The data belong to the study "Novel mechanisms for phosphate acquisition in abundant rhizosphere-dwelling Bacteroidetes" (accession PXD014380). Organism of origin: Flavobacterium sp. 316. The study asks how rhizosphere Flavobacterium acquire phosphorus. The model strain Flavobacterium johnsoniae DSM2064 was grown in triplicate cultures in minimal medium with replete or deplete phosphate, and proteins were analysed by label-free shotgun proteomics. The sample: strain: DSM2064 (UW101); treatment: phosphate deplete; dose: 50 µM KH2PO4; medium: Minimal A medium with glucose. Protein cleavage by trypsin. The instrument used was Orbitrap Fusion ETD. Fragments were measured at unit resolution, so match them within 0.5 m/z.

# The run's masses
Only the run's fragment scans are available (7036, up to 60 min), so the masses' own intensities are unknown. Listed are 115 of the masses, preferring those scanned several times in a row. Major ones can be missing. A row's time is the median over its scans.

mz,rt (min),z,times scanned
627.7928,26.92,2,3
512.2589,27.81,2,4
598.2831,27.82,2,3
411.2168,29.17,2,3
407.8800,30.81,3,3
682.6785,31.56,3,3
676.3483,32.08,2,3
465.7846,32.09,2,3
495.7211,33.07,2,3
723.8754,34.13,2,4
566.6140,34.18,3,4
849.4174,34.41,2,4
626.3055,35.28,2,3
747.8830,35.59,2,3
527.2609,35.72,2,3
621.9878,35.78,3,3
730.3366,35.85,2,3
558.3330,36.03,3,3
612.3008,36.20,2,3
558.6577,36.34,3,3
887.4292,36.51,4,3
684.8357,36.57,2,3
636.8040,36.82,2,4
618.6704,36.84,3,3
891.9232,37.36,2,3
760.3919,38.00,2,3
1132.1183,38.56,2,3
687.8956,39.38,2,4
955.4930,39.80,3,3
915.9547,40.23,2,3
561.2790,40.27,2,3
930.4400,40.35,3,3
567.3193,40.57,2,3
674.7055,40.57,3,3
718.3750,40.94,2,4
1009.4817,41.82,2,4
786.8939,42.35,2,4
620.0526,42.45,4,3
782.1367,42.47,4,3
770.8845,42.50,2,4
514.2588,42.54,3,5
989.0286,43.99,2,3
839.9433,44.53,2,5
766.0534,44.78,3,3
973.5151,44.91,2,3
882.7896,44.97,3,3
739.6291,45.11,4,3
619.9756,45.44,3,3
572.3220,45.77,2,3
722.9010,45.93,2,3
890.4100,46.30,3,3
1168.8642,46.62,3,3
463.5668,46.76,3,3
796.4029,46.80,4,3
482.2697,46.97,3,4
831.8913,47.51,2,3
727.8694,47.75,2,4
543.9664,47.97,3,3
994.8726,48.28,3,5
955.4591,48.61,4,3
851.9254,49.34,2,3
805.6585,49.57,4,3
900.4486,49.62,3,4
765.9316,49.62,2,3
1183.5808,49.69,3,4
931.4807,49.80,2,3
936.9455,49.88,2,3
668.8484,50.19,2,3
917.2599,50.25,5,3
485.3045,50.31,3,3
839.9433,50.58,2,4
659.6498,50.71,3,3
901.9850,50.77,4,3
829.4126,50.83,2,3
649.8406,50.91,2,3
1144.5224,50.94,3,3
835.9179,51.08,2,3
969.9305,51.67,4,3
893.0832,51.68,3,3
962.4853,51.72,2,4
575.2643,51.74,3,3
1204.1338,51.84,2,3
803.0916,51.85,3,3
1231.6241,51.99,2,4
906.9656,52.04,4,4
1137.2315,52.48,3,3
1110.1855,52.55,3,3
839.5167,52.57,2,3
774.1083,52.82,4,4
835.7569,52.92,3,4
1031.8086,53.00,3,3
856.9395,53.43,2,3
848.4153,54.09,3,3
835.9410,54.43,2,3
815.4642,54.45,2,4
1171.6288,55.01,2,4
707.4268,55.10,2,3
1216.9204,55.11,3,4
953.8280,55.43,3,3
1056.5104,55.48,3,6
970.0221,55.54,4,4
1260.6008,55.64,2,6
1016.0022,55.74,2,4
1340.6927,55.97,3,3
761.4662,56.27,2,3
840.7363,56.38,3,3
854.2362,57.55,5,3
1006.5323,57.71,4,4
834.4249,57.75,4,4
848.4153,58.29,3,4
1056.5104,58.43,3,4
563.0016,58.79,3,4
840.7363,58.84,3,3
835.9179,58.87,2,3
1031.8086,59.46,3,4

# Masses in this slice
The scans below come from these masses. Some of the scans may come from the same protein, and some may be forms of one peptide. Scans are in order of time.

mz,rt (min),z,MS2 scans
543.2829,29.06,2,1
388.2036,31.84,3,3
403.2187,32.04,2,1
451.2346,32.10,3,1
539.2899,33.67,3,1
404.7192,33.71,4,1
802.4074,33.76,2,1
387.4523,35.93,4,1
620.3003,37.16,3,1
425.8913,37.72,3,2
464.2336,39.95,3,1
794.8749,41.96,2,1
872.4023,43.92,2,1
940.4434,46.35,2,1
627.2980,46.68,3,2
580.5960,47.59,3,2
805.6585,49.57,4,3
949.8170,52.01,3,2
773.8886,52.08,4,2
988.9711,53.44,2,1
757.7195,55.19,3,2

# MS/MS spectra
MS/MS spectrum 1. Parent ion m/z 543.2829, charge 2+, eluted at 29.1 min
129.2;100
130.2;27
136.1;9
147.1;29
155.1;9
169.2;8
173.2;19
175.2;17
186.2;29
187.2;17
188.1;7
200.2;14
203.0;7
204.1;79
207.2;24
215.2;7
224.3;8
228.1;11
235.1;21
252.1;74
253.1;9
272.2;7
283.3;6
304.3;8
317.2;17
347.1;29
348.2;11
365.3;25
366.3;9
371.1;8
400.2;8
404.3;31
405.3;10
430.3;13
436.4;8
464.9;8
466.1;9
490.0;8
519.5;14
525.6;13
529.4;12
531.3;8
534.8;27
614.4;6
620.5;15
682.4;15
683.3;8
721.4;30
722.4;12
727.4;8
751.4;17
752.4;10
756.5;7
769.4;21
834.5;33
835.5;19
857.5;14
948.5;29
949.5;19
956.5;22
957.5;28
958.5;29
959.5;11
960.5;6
Explained peaks: no ion series assigned
Putative peptide: no peptide assigned

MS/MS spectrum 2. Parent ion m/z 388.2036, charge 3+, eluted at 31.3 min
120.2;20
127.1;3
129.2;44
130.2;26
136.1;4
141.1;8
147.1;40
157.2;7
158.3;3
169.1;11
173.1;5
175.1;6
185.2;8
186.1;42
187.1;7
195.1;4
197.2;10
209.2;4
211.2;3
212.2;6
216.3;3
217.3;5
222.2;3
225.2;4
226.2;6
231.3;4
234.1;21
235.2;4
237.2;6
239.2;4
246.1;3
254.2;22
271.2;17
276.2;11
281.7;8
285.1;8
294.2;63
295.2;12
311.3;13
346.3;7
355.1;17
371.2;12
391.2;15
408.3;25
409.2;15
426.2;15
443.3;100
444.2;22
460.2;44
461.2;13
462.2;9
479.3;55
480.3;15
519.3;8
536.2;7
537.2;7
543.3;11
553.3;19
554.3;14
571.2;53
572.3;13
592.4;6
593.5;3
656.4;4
Explained peaks: 120.2 = immonium F, 129.2 = y1-18, 136.1 = b2^2+, 147.1 = y1, 254.2 = b2-17, 271.2 = b2, 276.2 = y2-18, 294.2 = y2, 391.2 = y3-17, 408.3 = y3, 426.2 = b4-17 or b8-18^2+, 443.3 = b4, 444.2 = b4 13C, 479.3 = y4, 480.3 = y4 13C, 553.3 = b5-18, 571.2 = b5, 572.3 = b5 13C, 592.4 = y5, 593.5 = y5 13C
Putative peptide: NRGDQLANFK 99%

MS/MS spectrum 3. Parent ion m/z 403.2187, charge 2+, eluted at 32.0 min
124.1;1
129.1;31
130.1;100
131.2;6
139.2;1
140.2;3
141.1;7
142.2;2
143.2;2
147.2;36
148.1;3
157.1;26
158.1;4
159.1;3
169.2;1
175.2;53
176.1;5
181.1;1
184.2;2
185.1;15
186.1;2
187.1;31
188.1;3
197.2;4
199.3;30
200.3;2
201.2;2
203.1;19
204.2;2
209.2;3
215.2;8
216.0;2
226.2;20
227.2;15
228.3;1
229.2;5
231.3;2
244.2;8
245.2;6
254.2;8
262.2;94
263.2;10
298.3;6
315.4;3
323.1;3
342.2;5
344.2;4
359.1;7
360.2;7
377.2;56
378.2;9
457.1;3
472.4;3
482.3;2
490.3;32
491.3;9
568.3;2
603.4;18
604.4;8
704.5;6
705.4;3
Explained peaks: 129.1 = y1-18, 147.2 = y1, 175.2 = a2, 185.1 = b2-18, 203.1 = b2, 244.2 = y2-18, 262.2 = y2, 298.3 = b3-18, 359.1 = y3-18, 360.2 = y3-17, 377.2 = y3, 378.2 = y3 13C, 472.4 = y4-18, 490.3 = y4, 491.3 = y4 13C, 603.4 = y5, 604.4 = y5 13C, 704.5 = y6, 705.4 = y6 13C
Putative peptide: TTLIDDK 99%

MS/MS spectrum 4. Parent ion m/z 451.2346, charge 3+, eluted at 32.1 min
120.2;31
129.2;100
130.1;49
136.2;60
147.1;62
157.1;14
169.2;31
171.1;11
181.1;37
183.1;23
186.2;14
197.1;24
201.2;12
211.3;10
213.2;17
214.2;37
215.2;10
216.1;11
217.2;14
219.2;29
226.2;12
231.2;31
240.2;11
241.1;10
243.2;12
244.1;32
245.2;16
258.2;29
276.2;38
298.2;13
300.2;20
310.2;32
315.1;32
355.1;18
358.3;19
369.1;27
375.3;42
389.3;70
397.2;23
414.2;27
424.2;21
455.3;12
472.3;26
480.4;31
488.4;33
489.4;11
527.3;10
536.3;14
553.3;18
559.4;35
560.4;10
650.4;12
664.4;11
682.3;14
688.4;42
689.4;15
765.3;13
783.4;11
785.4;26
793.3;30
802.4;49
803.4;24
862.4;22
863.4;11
Explained peaks: 120.2 = immonium F, 129.2 = y1-18, 136.2 = immonium Y, 147.1 = y1, 310.2 = y2, 358.3 = b3-17, 375.3 = b3, 424.2 = y3, 455.3 = b4-17, 472.3 = b4, 536.3 = y4-17, 553.3 = y4, 682.3 = y5, 783.4 = y6
Putative peptide: KVFPPTEENYK 99%

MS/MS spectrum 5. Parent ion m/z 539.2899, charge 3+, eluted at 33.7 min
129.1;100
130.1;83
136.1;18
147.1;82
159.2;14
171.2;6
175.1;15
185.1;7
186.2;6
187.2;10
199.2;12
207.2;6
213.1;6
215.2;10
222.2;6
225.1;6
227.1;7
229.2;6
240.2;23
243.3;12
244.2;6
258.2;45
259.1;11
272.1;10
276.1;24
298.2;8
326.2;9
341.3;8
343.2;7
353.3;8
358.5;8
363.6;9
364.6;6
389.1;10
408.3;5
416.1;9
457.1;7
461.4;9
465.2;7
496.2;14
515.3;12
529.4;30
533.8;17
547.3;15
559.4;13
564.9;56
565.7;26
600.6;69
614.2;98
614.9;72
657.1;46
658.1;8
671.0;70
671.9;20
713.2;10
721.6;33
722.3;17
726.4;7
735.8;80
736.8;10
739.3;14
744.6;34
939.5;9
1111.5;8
Explained peaks: 129.1 = y1-18, 147.1 = y1, 159.2 = immonium W, 276.1 = y2, 326.2 = b2-17, 343.2 = b2, 358.5 = b5^2+, 389.1 = y3, 529.4 = b8^2+ or y9^2+, 559.4 = y5, 564.9 = b9^2+, 614.2 = b10^2+, 671.0 = b11^2+, 726.4 = b12-18^2+, 735.8 = b12^2+
Putative peptide: WRTDRVNEAVLEK 99%

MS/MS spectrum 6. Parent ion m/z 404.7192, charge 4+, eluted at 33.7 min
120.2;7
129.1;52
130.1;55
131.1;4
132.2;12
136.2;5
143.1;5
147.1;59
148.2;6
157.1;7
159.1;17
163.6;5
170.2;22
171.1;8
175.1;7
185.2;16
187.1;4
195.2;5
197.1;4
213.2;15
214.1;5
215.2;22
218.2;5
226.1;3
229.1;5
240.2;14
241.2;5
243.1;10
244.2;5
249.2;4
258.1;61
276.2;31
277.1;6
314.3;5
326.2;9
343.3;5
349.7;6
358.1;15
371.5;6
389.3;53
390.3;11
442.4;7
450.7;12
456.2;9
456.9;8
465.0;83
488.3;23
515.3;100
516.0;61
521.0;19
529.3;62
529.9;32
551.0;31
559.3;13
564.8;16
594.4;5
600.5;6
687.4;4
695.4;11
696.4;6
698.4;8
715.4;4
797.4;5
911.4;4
The same neutral mass as scan 5, in a different charge state and at about the same time. Recurring here: that scan's b2, b5^2+, b9^2+, y1, y2 and y3.
Explained peaks: 129.1 = y1-18, 130.1 = y1-17, 147.1 = y1, 159.1 = immonium W, 195.2 = y3^2+, 258.1 = y2-18, 276.2 = y2, 326.2 = b2-17, 343.3 = b2, 358.1 = b5^2+, 389.3 = y3, 390.3 = y3 13C, 465.0 = b7^2+, 488.3 = y4, 529.3 = y9^2+ or b8^2+, 559.3 = b4 or y5, 564.8 = b9^2+, 698.4 = b5-17, 797.4 = b6-17, 911.4 = b7-17
Putative peptide: WRTDRVNEAVLEK 99%

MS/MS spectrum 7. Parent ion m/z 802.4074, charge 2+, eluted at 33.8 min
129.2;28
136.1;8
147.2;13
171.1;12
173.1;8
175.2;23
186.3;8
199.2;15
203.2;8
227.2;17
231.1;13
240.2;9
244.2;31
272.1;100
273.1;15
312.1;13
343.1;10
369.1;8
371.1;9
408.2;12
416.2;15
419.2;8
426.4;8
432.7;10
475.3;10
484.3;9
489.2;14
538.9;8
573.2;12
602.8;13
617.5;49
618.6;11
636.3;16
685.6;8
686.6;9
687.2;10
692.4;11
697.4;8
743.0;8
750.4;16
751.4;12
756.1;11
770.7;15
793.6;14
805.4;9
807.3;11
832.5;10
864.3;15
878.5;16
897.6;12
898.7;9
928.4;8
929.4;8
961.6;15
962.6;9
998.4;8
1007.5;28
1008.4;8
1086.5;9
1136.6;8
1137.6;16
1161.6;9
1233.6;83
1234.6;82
Explained peaks: 136.1 = immonium Y, 173.1 = b2, 175.2 = y1, 244.2 = a3, 272.1 = b3, 371.1 = b4, 617.5 = y10^2+, 636.3 = y5, 750.4 = y6, 793.6 = parent-18^2+, 878.5 = y7, 1007.5 = y8, 1008.4 = y8 13C, 1136.6 = y9, 1233.6 = y10
Putative peptide: DGVVPEEKNVYAQR 99%

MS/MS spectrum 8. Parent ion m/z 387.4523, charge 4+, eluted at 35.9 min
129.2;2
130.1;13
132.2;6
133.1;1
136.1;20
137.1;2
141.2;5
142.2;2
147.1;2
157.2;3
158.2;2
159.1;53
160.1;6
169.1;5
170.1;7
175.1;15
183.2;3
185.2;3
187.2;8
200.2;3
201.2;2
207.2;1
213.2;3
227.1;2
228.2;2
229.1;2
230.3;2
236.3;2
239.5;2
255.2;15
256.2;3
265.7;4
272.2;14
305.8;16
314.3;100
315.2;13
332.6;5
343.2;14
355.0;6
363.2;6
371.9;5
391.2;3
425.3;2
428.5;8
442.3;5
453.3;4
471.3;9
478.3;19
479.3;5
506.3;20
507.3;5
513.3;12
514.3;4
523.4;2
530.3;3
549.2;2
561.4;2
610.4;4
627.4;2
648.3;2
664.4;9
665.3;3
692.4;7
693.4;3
Explained peaks: 136.1 = immonium Y, 159.1 = immonium W, 175.1 = y1, 255.2 = b2-17, 272.2 = b2, 314.3 = y5^2+, 343.2 = b3, 371.9 = y6^2+, 428.5 = y7^2+, 442.3 = y3-17, 478.3 = a4 or y11^3+, 506.3 = b4, 507.3 = b4 13C, 513.3 = y4-17, 514.3 = y4-17 13C, 530.3 = y4, 627.4 = y5, 664.4 = a5, 692.4 = b5, 693.4 = b5 13C
Putative peptide: DRAYWLDPAQRR 99%

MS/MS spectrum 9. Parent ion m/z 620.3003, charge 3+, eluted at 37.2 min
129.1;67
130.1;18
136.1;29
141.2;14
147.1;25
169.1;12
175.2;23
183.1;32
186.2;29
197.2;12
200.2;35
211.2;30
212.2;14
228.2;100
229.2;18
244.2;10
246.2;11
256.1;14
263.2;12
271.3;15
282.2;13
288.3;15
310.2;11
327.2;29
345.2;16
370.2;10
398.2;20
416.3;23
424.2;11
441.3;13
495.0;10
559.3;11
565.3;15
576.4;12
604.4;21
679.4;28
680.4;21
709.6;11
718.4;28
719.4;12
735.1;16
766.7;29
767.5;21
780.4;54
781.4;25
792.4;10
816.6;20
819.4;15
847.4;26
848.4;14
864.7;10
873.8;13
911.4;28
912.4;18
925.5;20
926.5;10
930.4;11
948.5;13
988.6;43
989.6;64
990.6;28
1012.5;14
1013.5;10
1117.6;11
Explained peaks: 136.1 = immonium Y, 175.2 = y1, 271.3 = b2 or y2-17, 288.3 = y2, 424.2 = b7^2+ or b4-17, 441.3 = b4, 565.3 = y4, 604.4 = b5, 679.4 = y5, 718.4 = b6, 719.4 = b6 13C, 780.4 = y6, 781.4 = y6 13C, 847.4 = b7, 848.4 = b7 13C, 911.4 = y7, 912.4 = y7 13C, 948.5 = b8, 1012.5 = y8, 1013.5 = y8 13C
Putative peptide: NRLGYNETMTNNYLR 99%

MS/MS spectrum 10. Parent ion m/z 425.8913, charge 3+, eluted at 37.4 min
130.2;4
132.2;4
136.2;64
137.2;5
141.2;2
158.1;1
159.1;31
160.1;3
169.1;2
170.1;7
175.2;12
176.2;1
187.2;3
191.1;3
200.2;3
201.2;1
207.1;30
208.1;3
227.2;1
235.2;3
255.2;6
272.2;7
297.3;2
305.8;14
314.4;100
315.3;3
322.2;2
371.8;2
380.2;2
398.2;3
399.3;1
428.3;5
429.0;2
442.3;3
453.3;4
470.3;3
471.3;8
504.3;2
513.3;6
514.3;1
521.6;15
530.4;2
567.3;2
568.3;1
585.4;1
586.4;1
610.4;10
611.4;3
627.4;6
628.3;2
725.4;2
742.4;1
Relative to scan 8, this peptide measures about 271.13 Da lighter. Shared peaks include scan 8's y1, y5, y5^2+, y6^2+ and y7^2+. Moved by the same mass: that scan's b4 to 235.2 (b2 here).
Explained peaks: 136.2 = immonium Y, 159.1 = immonium W, 175.2 = y1, 207.1 = a2, 235.2 = b2, 314.4 = y5^2+, 371.8 = y6^2+, 428.3 = y7^2+, 442.3 = y3-17, 521.6 = y8^2+, 610.4 = y5-17, 611.4 = y5-17 13C, 627.4 = y5, 628.3 = y5 13C, 742.4 = y6
Putative peptide: AYWLDPAQRR 99%

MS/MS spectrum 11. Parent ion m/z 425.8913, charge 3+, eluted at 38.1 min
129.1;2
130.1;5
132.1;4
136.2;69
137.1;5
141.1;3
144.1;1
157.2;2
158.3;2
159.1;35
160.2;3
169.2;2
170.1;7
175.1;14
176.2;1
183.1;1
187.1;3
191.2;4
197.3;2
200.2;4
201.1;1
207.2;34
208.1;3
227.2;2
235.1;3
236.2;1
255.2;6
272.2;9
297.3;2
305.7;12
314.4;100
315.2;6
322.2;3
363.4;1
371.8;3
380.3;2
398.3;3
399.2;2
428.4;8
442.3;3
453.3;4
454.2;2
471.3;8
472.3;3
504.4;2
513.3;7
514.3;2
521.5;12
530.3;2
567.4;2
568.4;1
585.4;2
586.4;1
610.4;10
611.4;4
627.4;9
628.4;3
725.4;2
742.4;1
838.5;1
Same precursor as scan 10. The peaks in common include that scan's b2, y1, y5, y5^2+, y6^2+, y7^2+ and y8^2+.
Explained peaks: 136.2 = immonium Y, 159.1 = immonium W, 175.1 = y1, 207.2 = a2, 235.1 = b2, 314.4 = y5^2+, 371.8 = y6^2+, 428.4 = y7^2+, 442.3 = y3-17, 521.5 = y8^2+, 530.3 = y4, 610.4 = y5-17, 611.4 = y5-17 13C, 627.4 = y5, 628.4 = y5 13C
Putative peptide: AYWLDPAQRR 99%

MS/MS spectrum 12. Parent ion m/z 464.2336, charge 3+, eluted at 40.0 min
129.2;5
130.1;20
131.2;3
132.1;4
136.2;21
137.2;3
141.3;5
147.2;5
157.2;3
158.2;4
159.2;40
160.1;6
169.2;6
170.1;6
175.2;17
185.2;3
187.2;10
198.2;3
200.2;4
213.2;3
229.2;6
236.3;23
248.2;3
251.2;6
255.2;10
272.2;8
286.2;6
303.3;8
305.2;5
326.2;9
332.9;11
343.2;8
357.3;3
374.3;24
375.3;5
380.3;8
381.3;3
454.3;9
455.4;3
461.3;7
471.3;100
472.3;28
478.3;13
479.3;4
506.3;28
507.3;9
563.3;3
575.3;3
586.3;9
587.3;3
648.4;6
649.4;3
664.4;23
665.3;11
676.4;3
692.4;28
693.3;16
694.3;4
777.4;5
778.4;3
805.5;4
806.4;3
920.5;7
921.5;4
Compared with scan 8, this peptide measures about 156.10 Da lighter. The peaks in common include scan 8's b2, b3, b4, b5 and y1. Shifted by that mass, divided by the ion's charge: that scan's y4 to 374.3 (y3 here), y5 to 471.3 (y4 here), y5^2+ to 236.3 (y4^2+ here).
Explained peaks: 136.2 = immonium Y, 158.2 = y1-17, 159.2 = immonium W, 175.2 = y1, 236.3 = y4^2+, 255.2 = b2-17, 272.2 = b2, 303.3 = y2, 326.2 = b3-17, 343.2 = b3, 357.3 = y3-17, 374.3 = y3, 375.3 = y3 13C, 454.3 = y4-17, 455.4 = y4-17 13C, 471.3 = y4, 472.3 = y4 13C, 478.3 = a4, 506.3 = b4, 507.3 = b4 13C, 586.3 = y5, 587.3 = y5 13C, 692.4 = b5, 693.3 = b5 13C, 805.5 = b6, 920.5 = b7, 921.5 = b7 13C
Putative peptide: DRAYWLDPAQR 99%

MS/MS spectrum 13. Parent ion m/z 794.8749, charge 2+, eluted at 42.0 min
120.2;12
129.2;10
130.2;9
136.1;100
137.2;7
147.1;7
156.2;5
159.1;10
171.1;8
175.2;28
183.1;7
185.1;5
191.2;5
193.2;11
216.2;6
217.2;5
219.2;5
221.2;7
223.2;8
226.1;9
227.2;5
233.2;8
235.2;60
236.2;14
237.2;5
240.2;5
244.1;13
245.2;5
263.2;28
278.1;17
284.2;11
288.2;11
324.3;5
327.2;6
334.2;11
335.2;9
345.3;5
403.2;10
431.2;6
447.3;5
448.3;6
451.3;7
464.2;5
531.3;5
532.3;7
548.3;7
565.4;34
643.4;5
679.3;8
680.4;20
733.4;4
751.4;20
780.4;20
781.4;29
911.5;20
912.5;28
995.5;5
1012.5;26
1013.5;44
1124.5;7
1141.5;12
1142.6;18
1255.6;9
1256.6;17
Relative to scan 9, the neutral mass is about 270.14 Da lighter. Recurring here: scan 9's y1, y2, y4, y5, y6, y7 and y8. Moved by the same mass: that scan's b4 to 171.1 (b2 here), b5 to 334.2 (b3 here), b6 to 448.3 (b4 here).
Explained peaks: 136.1 = immonium Y, 171.1 = b2, 175.2 = y1, 288.2 = y2, 334.2 = b3, 431.2 = b4-17, 448.3 = b4, 451.3 = y3, 548.3 = y4-17, 565.4 = y4, 679.3 = y5, 780.4 = y6, 911.5 = y7, 995.5 = y8-17, 1012.5 = y8, 1124.5 = y9-17, 1141.5 = y9, 1255.6 = y10
Putative peptide: LGYNETMTNNYLR 99%

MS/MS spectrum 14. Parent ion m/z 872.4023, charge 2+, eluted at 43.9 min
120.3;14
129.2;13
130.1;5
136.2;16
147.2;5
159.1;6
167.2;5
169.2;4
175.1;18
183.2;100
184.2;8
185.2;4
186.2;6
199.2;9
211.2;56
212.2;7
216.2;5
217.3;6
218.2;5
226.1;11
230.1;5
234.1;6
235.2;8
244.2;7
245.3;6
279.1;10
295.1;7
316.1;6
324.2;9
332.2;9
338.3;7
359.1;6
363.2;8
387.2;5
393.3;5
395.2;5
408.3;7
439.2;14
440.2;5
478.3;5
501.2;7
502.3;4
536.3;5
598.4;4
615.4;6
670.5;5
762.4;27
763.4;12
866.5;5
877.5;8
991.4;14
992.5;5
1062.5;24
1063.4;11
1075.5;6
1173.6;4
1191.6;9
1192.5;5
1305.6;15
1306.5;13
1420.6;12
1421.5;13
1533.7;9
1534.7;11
Explained peaks: 120.3 = immonium F, 136.2 = immonium Y, 175.1 = y1, 183.2 = a2, 211.2 = b2, 324.2 = b3, 338.3 = y2, 439.2 = b4, 440.2 = b4 13C, 501.2 = y3, 536.3 = b5-17, 598.4 = y4-17, 615.4 = y4, 762.4 = y5, 763.4 = y5 13C, 877.5 = y6, 991.4 = y7, 992.5 = y7 13C, 1062.5 = y8, 1063.4 = y8 13C, 1173.6 = y9-18, 1191.6 = y9, 1192.5 = y9 13C, 1305.6 = y10, 1306.5 = y10 13C, 1420.6 = y11, 1533.7 = y12, 1534.7 = y12 13C
Putative peptide: PIIDNEANDFNYYR 99%

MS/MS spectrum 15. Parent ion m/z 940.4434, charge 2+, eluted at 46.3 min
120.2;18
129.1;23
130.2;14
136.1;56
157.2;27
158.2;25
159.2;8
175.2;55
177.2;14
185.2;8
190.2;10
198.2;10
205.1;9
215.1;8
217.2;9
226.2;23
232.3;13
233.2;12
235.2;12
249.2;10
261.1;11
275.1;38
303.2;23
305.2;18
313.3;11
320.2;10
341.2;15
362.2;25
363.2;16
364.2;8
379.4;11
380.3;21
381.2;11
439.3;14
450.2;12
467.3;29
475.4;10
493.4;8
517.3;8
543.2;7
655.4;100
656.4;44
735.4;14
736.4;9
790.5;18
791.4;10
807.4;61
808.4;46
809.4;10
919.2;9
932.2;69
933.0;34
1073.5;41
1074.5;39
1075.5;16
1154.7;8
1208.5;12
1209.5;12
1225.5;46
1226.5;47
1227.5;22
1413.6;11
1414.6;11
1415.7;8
Explained peaks: 120.2 = immonium F, 129.1 = a1, 136.1 = immonium Y, 157.2 = y1-18, 175.2 = y1, 303.2 = b2-17, 305.2 = y2-17, 320.2 = b2, 362.2 = y3-17, 439.3 = a3, 450.2 = b3-17, 467.3 = b3, 475.4 = y4-17, 655.4 = y5, 656.4 = y5 13C, 790.5 = b6-17, 791.4 = b6-17 13C, 807.4 = b6, 1073.5 = y9, 1208.5 = b10-17, 1225.5 = b10, 1413.6 = y12, 1414.6 = y12 13C
Putative peptide: RYFPQDMATDYIGFR 90%

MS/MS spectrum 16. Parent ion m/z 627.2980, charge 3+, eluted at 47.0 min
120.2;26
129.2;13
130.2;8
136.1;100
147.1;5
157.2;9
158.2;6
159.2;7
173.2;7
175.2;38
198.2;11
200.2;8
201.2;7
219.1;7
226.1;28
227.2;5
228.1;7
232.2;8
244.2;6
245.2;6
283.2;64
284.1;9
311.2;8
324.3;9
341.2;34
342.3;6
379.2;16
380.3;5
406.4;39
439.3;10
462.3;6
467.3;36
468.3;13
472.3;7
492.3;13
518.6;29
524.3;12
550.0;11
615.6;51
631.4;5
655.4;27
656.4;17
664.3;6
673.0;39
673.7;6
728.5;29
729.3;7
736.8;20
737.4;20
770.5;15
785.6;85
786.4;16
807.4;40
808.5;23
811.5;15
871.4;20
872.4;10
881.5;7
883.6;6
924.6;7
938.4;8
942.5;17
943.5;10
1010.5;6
Explained peaks: no ion series assigned
Putative peptide: no reliable match

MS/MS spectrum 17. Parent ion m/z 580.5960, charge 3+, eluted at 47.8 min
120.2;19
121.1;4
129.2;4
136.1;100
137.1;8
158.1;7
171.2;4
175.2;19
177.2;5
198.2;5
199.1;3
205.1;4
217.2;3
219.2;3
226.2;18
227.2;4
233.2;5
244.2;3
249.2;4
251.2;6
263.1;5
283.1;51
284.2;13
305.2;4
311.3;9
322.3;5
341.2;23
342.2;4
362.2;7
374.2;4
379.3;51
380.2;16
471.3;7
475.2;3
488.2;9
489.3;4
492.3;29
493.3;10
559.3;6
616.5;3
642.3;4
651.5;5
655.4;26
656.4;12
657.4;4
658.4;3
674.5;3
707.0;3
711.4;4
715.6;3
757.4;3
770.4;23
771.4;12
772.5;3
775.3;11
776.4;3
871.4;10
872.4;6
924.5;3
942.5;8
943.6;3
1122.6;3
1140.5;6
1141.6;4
Explained peaks: 120.2 = immonium F, 136.1 = immonium Y, 158.1 = y1-17, 175.2 = y1, 283.1 = a2, 305.2 = y2-17, 311.3 = b2, 322.3 = y2, 362.2 = y3-17, 379.3 = y3, 380.2 = y3 13C, 492.3 = y4, 493.3 = y4 13C, 655.4 = y5, 656.4 = y5 13C, 715.6 = y12^2+, 770.4 = y6, 771.4 = y6 13C, 871.4 = y7, 872.4 = y7 13C, 924.5 = y8-18, 942.5 = y8, 943.6 = y8 13C
Putative peptide: YFPQDM(ox)ATDYIGFR 99%

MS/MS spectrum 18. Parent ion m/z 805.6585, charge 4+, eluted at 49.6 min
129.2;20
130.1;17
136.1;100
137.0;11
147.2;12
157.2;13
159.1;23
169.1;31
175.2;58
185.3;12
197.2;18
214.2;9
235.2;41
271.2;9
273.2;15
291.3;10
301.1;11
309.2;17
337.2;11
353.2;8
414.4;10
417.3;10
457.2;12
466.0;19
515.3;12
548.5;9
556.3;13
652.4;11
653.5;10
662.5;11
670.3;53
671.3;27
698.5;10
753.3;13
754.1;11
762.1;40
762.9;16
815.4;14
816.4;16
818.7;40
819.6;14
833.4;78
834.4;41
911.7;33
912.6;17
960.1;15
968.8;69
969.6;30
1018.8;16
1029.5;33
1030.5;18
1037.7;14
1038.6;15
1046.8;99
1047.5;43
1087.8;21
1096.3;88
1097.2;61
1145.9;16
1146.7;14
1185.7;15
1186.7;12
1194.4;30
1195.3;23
Explained peaks: 136.1 = immonium Y, 157.2 = y1-18, 159.1 = immonium W, 175.2 = y1, 235.2 = b2, 417.3 = b7^2+, 515.3 = b9^2+, 548.5 = y8^2+, 556.3 = b5, 652.4 = b6-18, 662.5 = y10^2+, 670.3 = b6, 671.3 = b6 13C, 762.1 = y12^2+, 815.4 = b7-18, 816.4 = b7-17, 818.7 = y13^2+, 833.4 = b7, 834.4 = b7 13C, 911.7 = y14^2+, 968.8 = y15^2+, 1029.5 = b9, 1030.5 = b9 13C, 1037.7 = y17-18^2+, 1046.8 = y17^2+, 1096.3 = y18^2+, 1145.9 = y19^2+, 1194.4 = y20^2+
Putative peptide: HPSYANYPVVGVNWIQAVEFSKWRTDR 99%

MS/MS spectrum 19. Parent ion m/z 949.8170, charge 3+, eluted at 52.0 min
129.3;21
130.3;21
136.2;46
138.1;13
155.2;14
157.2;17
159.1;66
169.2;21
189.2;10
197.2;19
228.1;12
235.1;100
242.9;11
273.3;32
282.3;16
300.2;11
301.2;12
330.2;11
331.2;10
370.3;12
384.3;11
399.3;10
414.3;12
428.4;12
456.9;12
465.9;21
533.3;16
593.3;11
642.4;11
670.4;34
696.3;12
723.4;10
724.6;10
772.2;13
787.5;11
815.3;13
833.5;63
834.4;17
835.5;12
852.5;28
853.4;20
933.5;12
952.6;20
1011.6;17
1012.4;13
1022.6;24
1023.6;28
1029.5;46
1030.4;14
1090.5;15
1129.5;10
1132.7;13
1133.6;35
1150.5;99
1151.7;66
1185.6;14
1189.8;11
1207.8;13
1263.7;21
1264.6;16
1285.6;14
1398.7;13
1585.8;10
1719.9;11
Against scan 18, this peptide measures about 372.18 Da lighter. The peaks in common include scan 18's b2, b6, b7 and b9.
Explained peaks: 136.2 = immonium Y, 157.2 = y1-18, 159.1 = immonium W, 235.1 = b2, 465.9 = b8^2+, 593.3 = b11^2+, 670.4 = b6, 723.4 = y5, 815.3 = b7-18, 833.5 = b7, 852.5 = y6, 933.5 = y7-18, 1022.6 = y8, 1029.5 = b9, 1030.4 = b9 13C, 1133.6 = y9-17, 1150.5 = y9, 1151.7 = y9 13C, 1185.6 = b11, 1263.7 = y10, 1264.6 = y10 13C, 1398.7 = b13, 1719.9 = y14
Putative peptide: HPSYANYPVVGVNWIQAVEFSKWR 99%

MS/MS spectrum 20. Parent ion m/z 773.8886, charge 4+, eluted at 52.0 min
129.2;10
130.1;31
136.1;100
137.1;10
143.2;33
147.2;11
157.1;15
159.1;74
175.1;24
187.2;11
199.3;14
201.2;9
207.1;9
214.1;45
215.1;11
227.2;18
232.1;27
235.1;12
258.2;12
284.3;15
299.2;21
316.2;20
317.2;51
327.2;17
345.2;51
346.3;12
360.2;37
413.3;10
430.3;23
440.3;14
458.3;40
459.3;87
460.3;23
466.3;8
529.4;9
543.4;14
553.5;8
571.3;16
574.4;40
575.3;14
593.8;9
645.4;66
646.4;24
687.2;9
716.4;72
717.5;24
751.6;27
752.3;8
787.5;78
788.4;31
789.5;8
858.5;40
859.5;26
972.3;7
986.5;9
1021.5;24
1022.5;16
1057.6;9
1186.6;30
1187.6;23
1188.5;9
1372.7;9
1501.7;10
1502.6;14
Explained peaks: 136.1 = immonium Y, 147.2 = a2, 157.1 = b2-18 or y1-18, 159.1 = immonium W, 175.1 = b2 or y1, 214.1 = b3-18, 232.1 = b3, 317.2 = a4, 327.2 = b4-18, 345.2 = b4, 360.2 = y3, 440.3 = b5-18, 458.3 = b5, 459.3 = y4, 460.3 = y4 13C, 553.5 = b6-18, 571.3 = b6, 574.4 = y5, 575.3 = y5 13C, 645.4 = y6, 646.4 = y6 13C, 716.4 = y7, 717.5 = y7 13C, 787.5 = y8, 788.4 = y8 13C, 858.5 = y9, 859.5 = y9 13C, 972.3 = b17^2+, 1021.5 = y10, 1022.5 = y10 13C
Putative peptide: SSGIILPEYRLPTEAEWEYAAAADVGQR 99%

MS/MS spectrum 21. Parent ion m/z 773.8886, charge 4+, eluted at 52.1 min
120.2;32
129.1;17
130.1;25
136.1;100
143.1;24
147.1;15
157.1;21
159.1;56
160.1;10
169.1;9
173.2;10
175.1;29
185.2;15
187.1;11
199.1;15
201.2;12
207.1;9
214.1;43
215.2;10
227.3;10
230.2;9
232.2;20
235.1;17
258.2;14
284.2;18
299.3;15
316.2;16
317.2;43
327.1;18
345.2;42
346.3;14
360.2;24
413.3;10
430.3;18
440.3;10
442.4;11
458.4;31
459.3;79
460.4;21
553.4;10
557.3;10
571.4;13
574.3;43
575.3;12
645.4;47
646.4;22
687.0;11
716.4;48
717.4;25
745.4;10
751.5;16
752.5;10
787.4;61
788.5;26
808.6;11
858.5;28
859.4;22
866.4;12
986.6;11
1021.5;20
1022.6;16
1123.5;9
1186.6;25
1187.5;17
Same precursor as scan 20 and at about the same time. The peaks in common include that scan's y3, y4, y5, y6, y7, y8, y9 and y10.
Explained peaks: 136.1 = immonium Y, 147.1 = a2, 157.1 = b2-18 or y1-18, 159.1 = immonium W, 175.1 = y1 or b2, 214.1 = b3-18, 232.2 = b3, 317.2 = a4, 327.1 = b4-18, 345.2 = b4, 360.2 = y3, 440.3 = b5-18, 458.4 = b5, 459.3 = y4, 460.4 = y4 13C, 553.4 = b6-18, 557.3 = y5-17, 571.4 = b6, 574.3 = y5, 575.3 = y5 13C, 645.4 = y6, 646.4 = y6 13C, 716.4 = y7, 717.4 = y7 13C, 787.4 = y8, 788.5 = y8 13C, 858.5 = y9, 1021.5 = y10, 1022.6 = y10 13C
Putative peptide: SSGIILPEYRLPTEAEWEYAAAADVGQR 99%

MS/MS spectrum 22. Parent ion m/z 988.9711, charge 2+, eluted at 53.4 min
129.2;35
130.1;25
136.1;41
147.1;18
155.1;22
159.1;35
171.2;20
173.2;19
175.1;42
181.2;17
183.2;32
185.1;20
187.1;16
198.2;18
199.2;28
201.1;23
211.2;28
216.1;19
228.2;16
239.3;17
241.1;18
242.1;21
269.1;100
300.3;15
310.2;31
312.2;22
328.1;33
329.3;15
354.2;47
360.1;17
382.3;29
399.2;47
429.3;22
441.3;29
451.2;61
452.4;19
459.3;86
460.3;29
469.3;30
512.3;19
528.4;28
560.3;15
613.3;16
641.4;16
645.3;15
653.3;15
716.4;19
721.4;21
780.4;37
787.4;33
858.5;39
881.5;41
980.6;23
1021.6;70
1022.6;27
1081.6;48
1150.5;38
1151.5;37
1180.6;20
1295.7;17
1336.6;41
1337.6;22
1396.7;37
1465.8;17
Compared with scan 20, the neutral mass is about 1115.60 Da lighter. Recurring here: scan 20's y3, y4, y6, y7, y8, y9 and y10.
Explained peaks: 136.1 = immonium Y, 159.1 = immonium W, 175.1 = y1, 183.2 = a2, 211.2 = b2, 312.2 = b3, 360.1 = y3, 441.3 = b4 or y4-18, 459.3 = y4, 460.3 = y4 13C, 512.3 = b5, 613.3 = a6, 641.4 = b6, 645.3 = y6, 716.4 = y7, 787.4 = y8, 858.5 = y9, 1021.6 = y10, 1022.6 = y10 13C, 1150.5 = y11, 1336.6 = y12, 1337.6 = y12 13C, 1465.8 = y13
Putative peptide: LPTEAEWEYAAAADVGQR 99%

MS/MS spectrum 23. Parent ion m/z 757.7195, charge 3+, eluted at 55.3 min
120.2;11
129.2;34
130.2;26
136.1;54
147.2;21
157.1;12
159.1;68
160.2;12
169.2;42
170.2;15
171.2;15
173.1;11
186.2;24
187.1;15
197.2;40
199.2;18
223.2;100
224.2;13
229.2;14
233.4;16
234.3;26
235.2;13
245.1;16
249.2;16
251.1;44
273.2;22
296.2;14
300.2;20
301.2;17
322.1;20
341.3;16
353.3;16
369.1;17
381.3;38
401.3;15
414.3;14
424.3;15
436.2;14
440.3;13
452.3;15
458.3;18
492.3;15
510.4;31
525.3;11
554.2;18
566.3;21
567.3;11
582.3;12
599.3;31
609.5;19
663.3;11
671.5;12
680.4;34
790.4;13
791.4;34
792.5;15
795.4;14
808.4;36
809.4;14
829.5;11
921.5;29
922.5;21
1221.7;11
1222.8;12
Explained peaks: 120.2 = immonium F, 129.2 = y1-18, 136.1 = immonium Y, 147.2 = y1, 159.1 = immonium W, 223.2 = a2, 234.3 = y2, 251.1 = b2, 322.1 = b3, 381.3 = y3, 436.2 = b4, 492.3 = y4-18, 510.4 = y4, 599.3 = b5, 609.5 = y5, 680.4 = y6, 791.4 = y7-17, 792.5 = y7-17 13C, 795.4 = b7, 808.4 = y7, 809.4 = y7 13C, 921.5 = y8, 922.5 = y8 13C, 1221.7 = y10
Putative peptide: SYANYPVVGVNWIQAVEFSK 99%

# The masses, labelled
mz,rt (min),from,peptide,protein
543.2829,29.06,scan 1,not assigned,-
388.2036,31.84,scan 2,NRGDQLANFK,Formylglycine-generating sulfatase enzyme (A0AAC9D035)
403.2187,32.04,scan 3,TTLIDDK,Formylglycine-generating sulfatase enzyme (A0AAC9D035)
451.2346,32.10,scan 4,KVFPPTEENYK,Formylglycine-generating sulfatase enzyme (A0AAC9D035)
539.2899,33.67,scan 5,WRTDRVNEAVLEK,Formylglycine-generating sulfatase enzyme (A0AAC9D035)
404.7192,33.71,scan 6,WRTDRVNEAVLEK,Formylglycine-generating sulfatase enzyme (A0AAC9D035)
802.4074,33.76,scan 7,DGVVPEEKNVYAQR,Formylglycine-generating sulfatase enzyme (A0AAC9D035)
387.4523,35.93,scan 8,DRAYWLDPAQRR,Formylglycine-generating sulfatase enzyme (A0AAC9D035)
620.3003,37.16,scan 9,NRLGYNETMTNNYLR,Formylglycine-generating sulfatase enzyme (A0AAC9D035)
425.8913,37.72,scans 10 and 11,AYWLDPAQRR,Formylglycine-generating sulfatase enzyme (A0AAC9D035)
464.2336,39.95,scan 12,DRAYWLDPAQR,Formylglycine-generating sulfatase enzyme (A0AAC9D035)
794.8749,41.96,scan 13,LGYNETMTNNYLR,Formylglycine-generating sulfatase enzyme (A0AAC9D035)
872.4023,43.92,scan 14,PIIDNEANDFNYYR,Formylglycine-generating sulfatase enzyme (A0AAC9D035)
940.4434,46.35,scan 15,RYFPQDMATDYIGFR,Formylglycine-generating sulfatase enzyme (A0AAC9D035)
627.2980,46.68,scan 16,not assigned,-
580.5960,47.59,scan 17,YFPQDM(ox)ATDYIGFR,Formylglycine-generating sulfatase enzyme (A0AAC9D035)
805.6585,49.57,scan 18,HPSYANYPVVGVNWIQAVEFSKWRTDR,Formylglycine-generating sulfatase enzyme (A0AAC9D035)
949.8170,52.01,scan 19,HPSYANYPVVGVNWIQAVEFSKWR,Formylglycine-generating sulfatase enzyme (A0AAC9D035)
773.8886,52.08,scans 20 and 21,SSGIILPEYRLPTEAEWEYAAAADVGQR,Formylglycine-generating sulfatase enzyme (A0AAC9D035)
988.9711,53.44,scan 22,LPTEAEWEYAAAADVGQR,Formylglycine-generating sulfatase enzyme (A0AAC9D035)
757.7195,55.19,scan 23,SYANYPVVGVNWIQAVEFSK,Formylglycine-generating sulfatase enzyme (A0AAC9D035)

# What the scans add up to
- Scans 2, 3, 4, 5, 6, 7, 8, 9, 10, 11, 12, 13, 14, 15, 17, 18, 19, 20, 21, 22 and 23: 18 peptides of Formylglycine-generating sulfatase enzyme (BB050_01059, A0AAC9D035, Flavobacterium anhuiense). These scans cover residues 116-126, 141-190, 244-285, 310-319, 369-382, 501-507 and 518-543 of its 561 residues.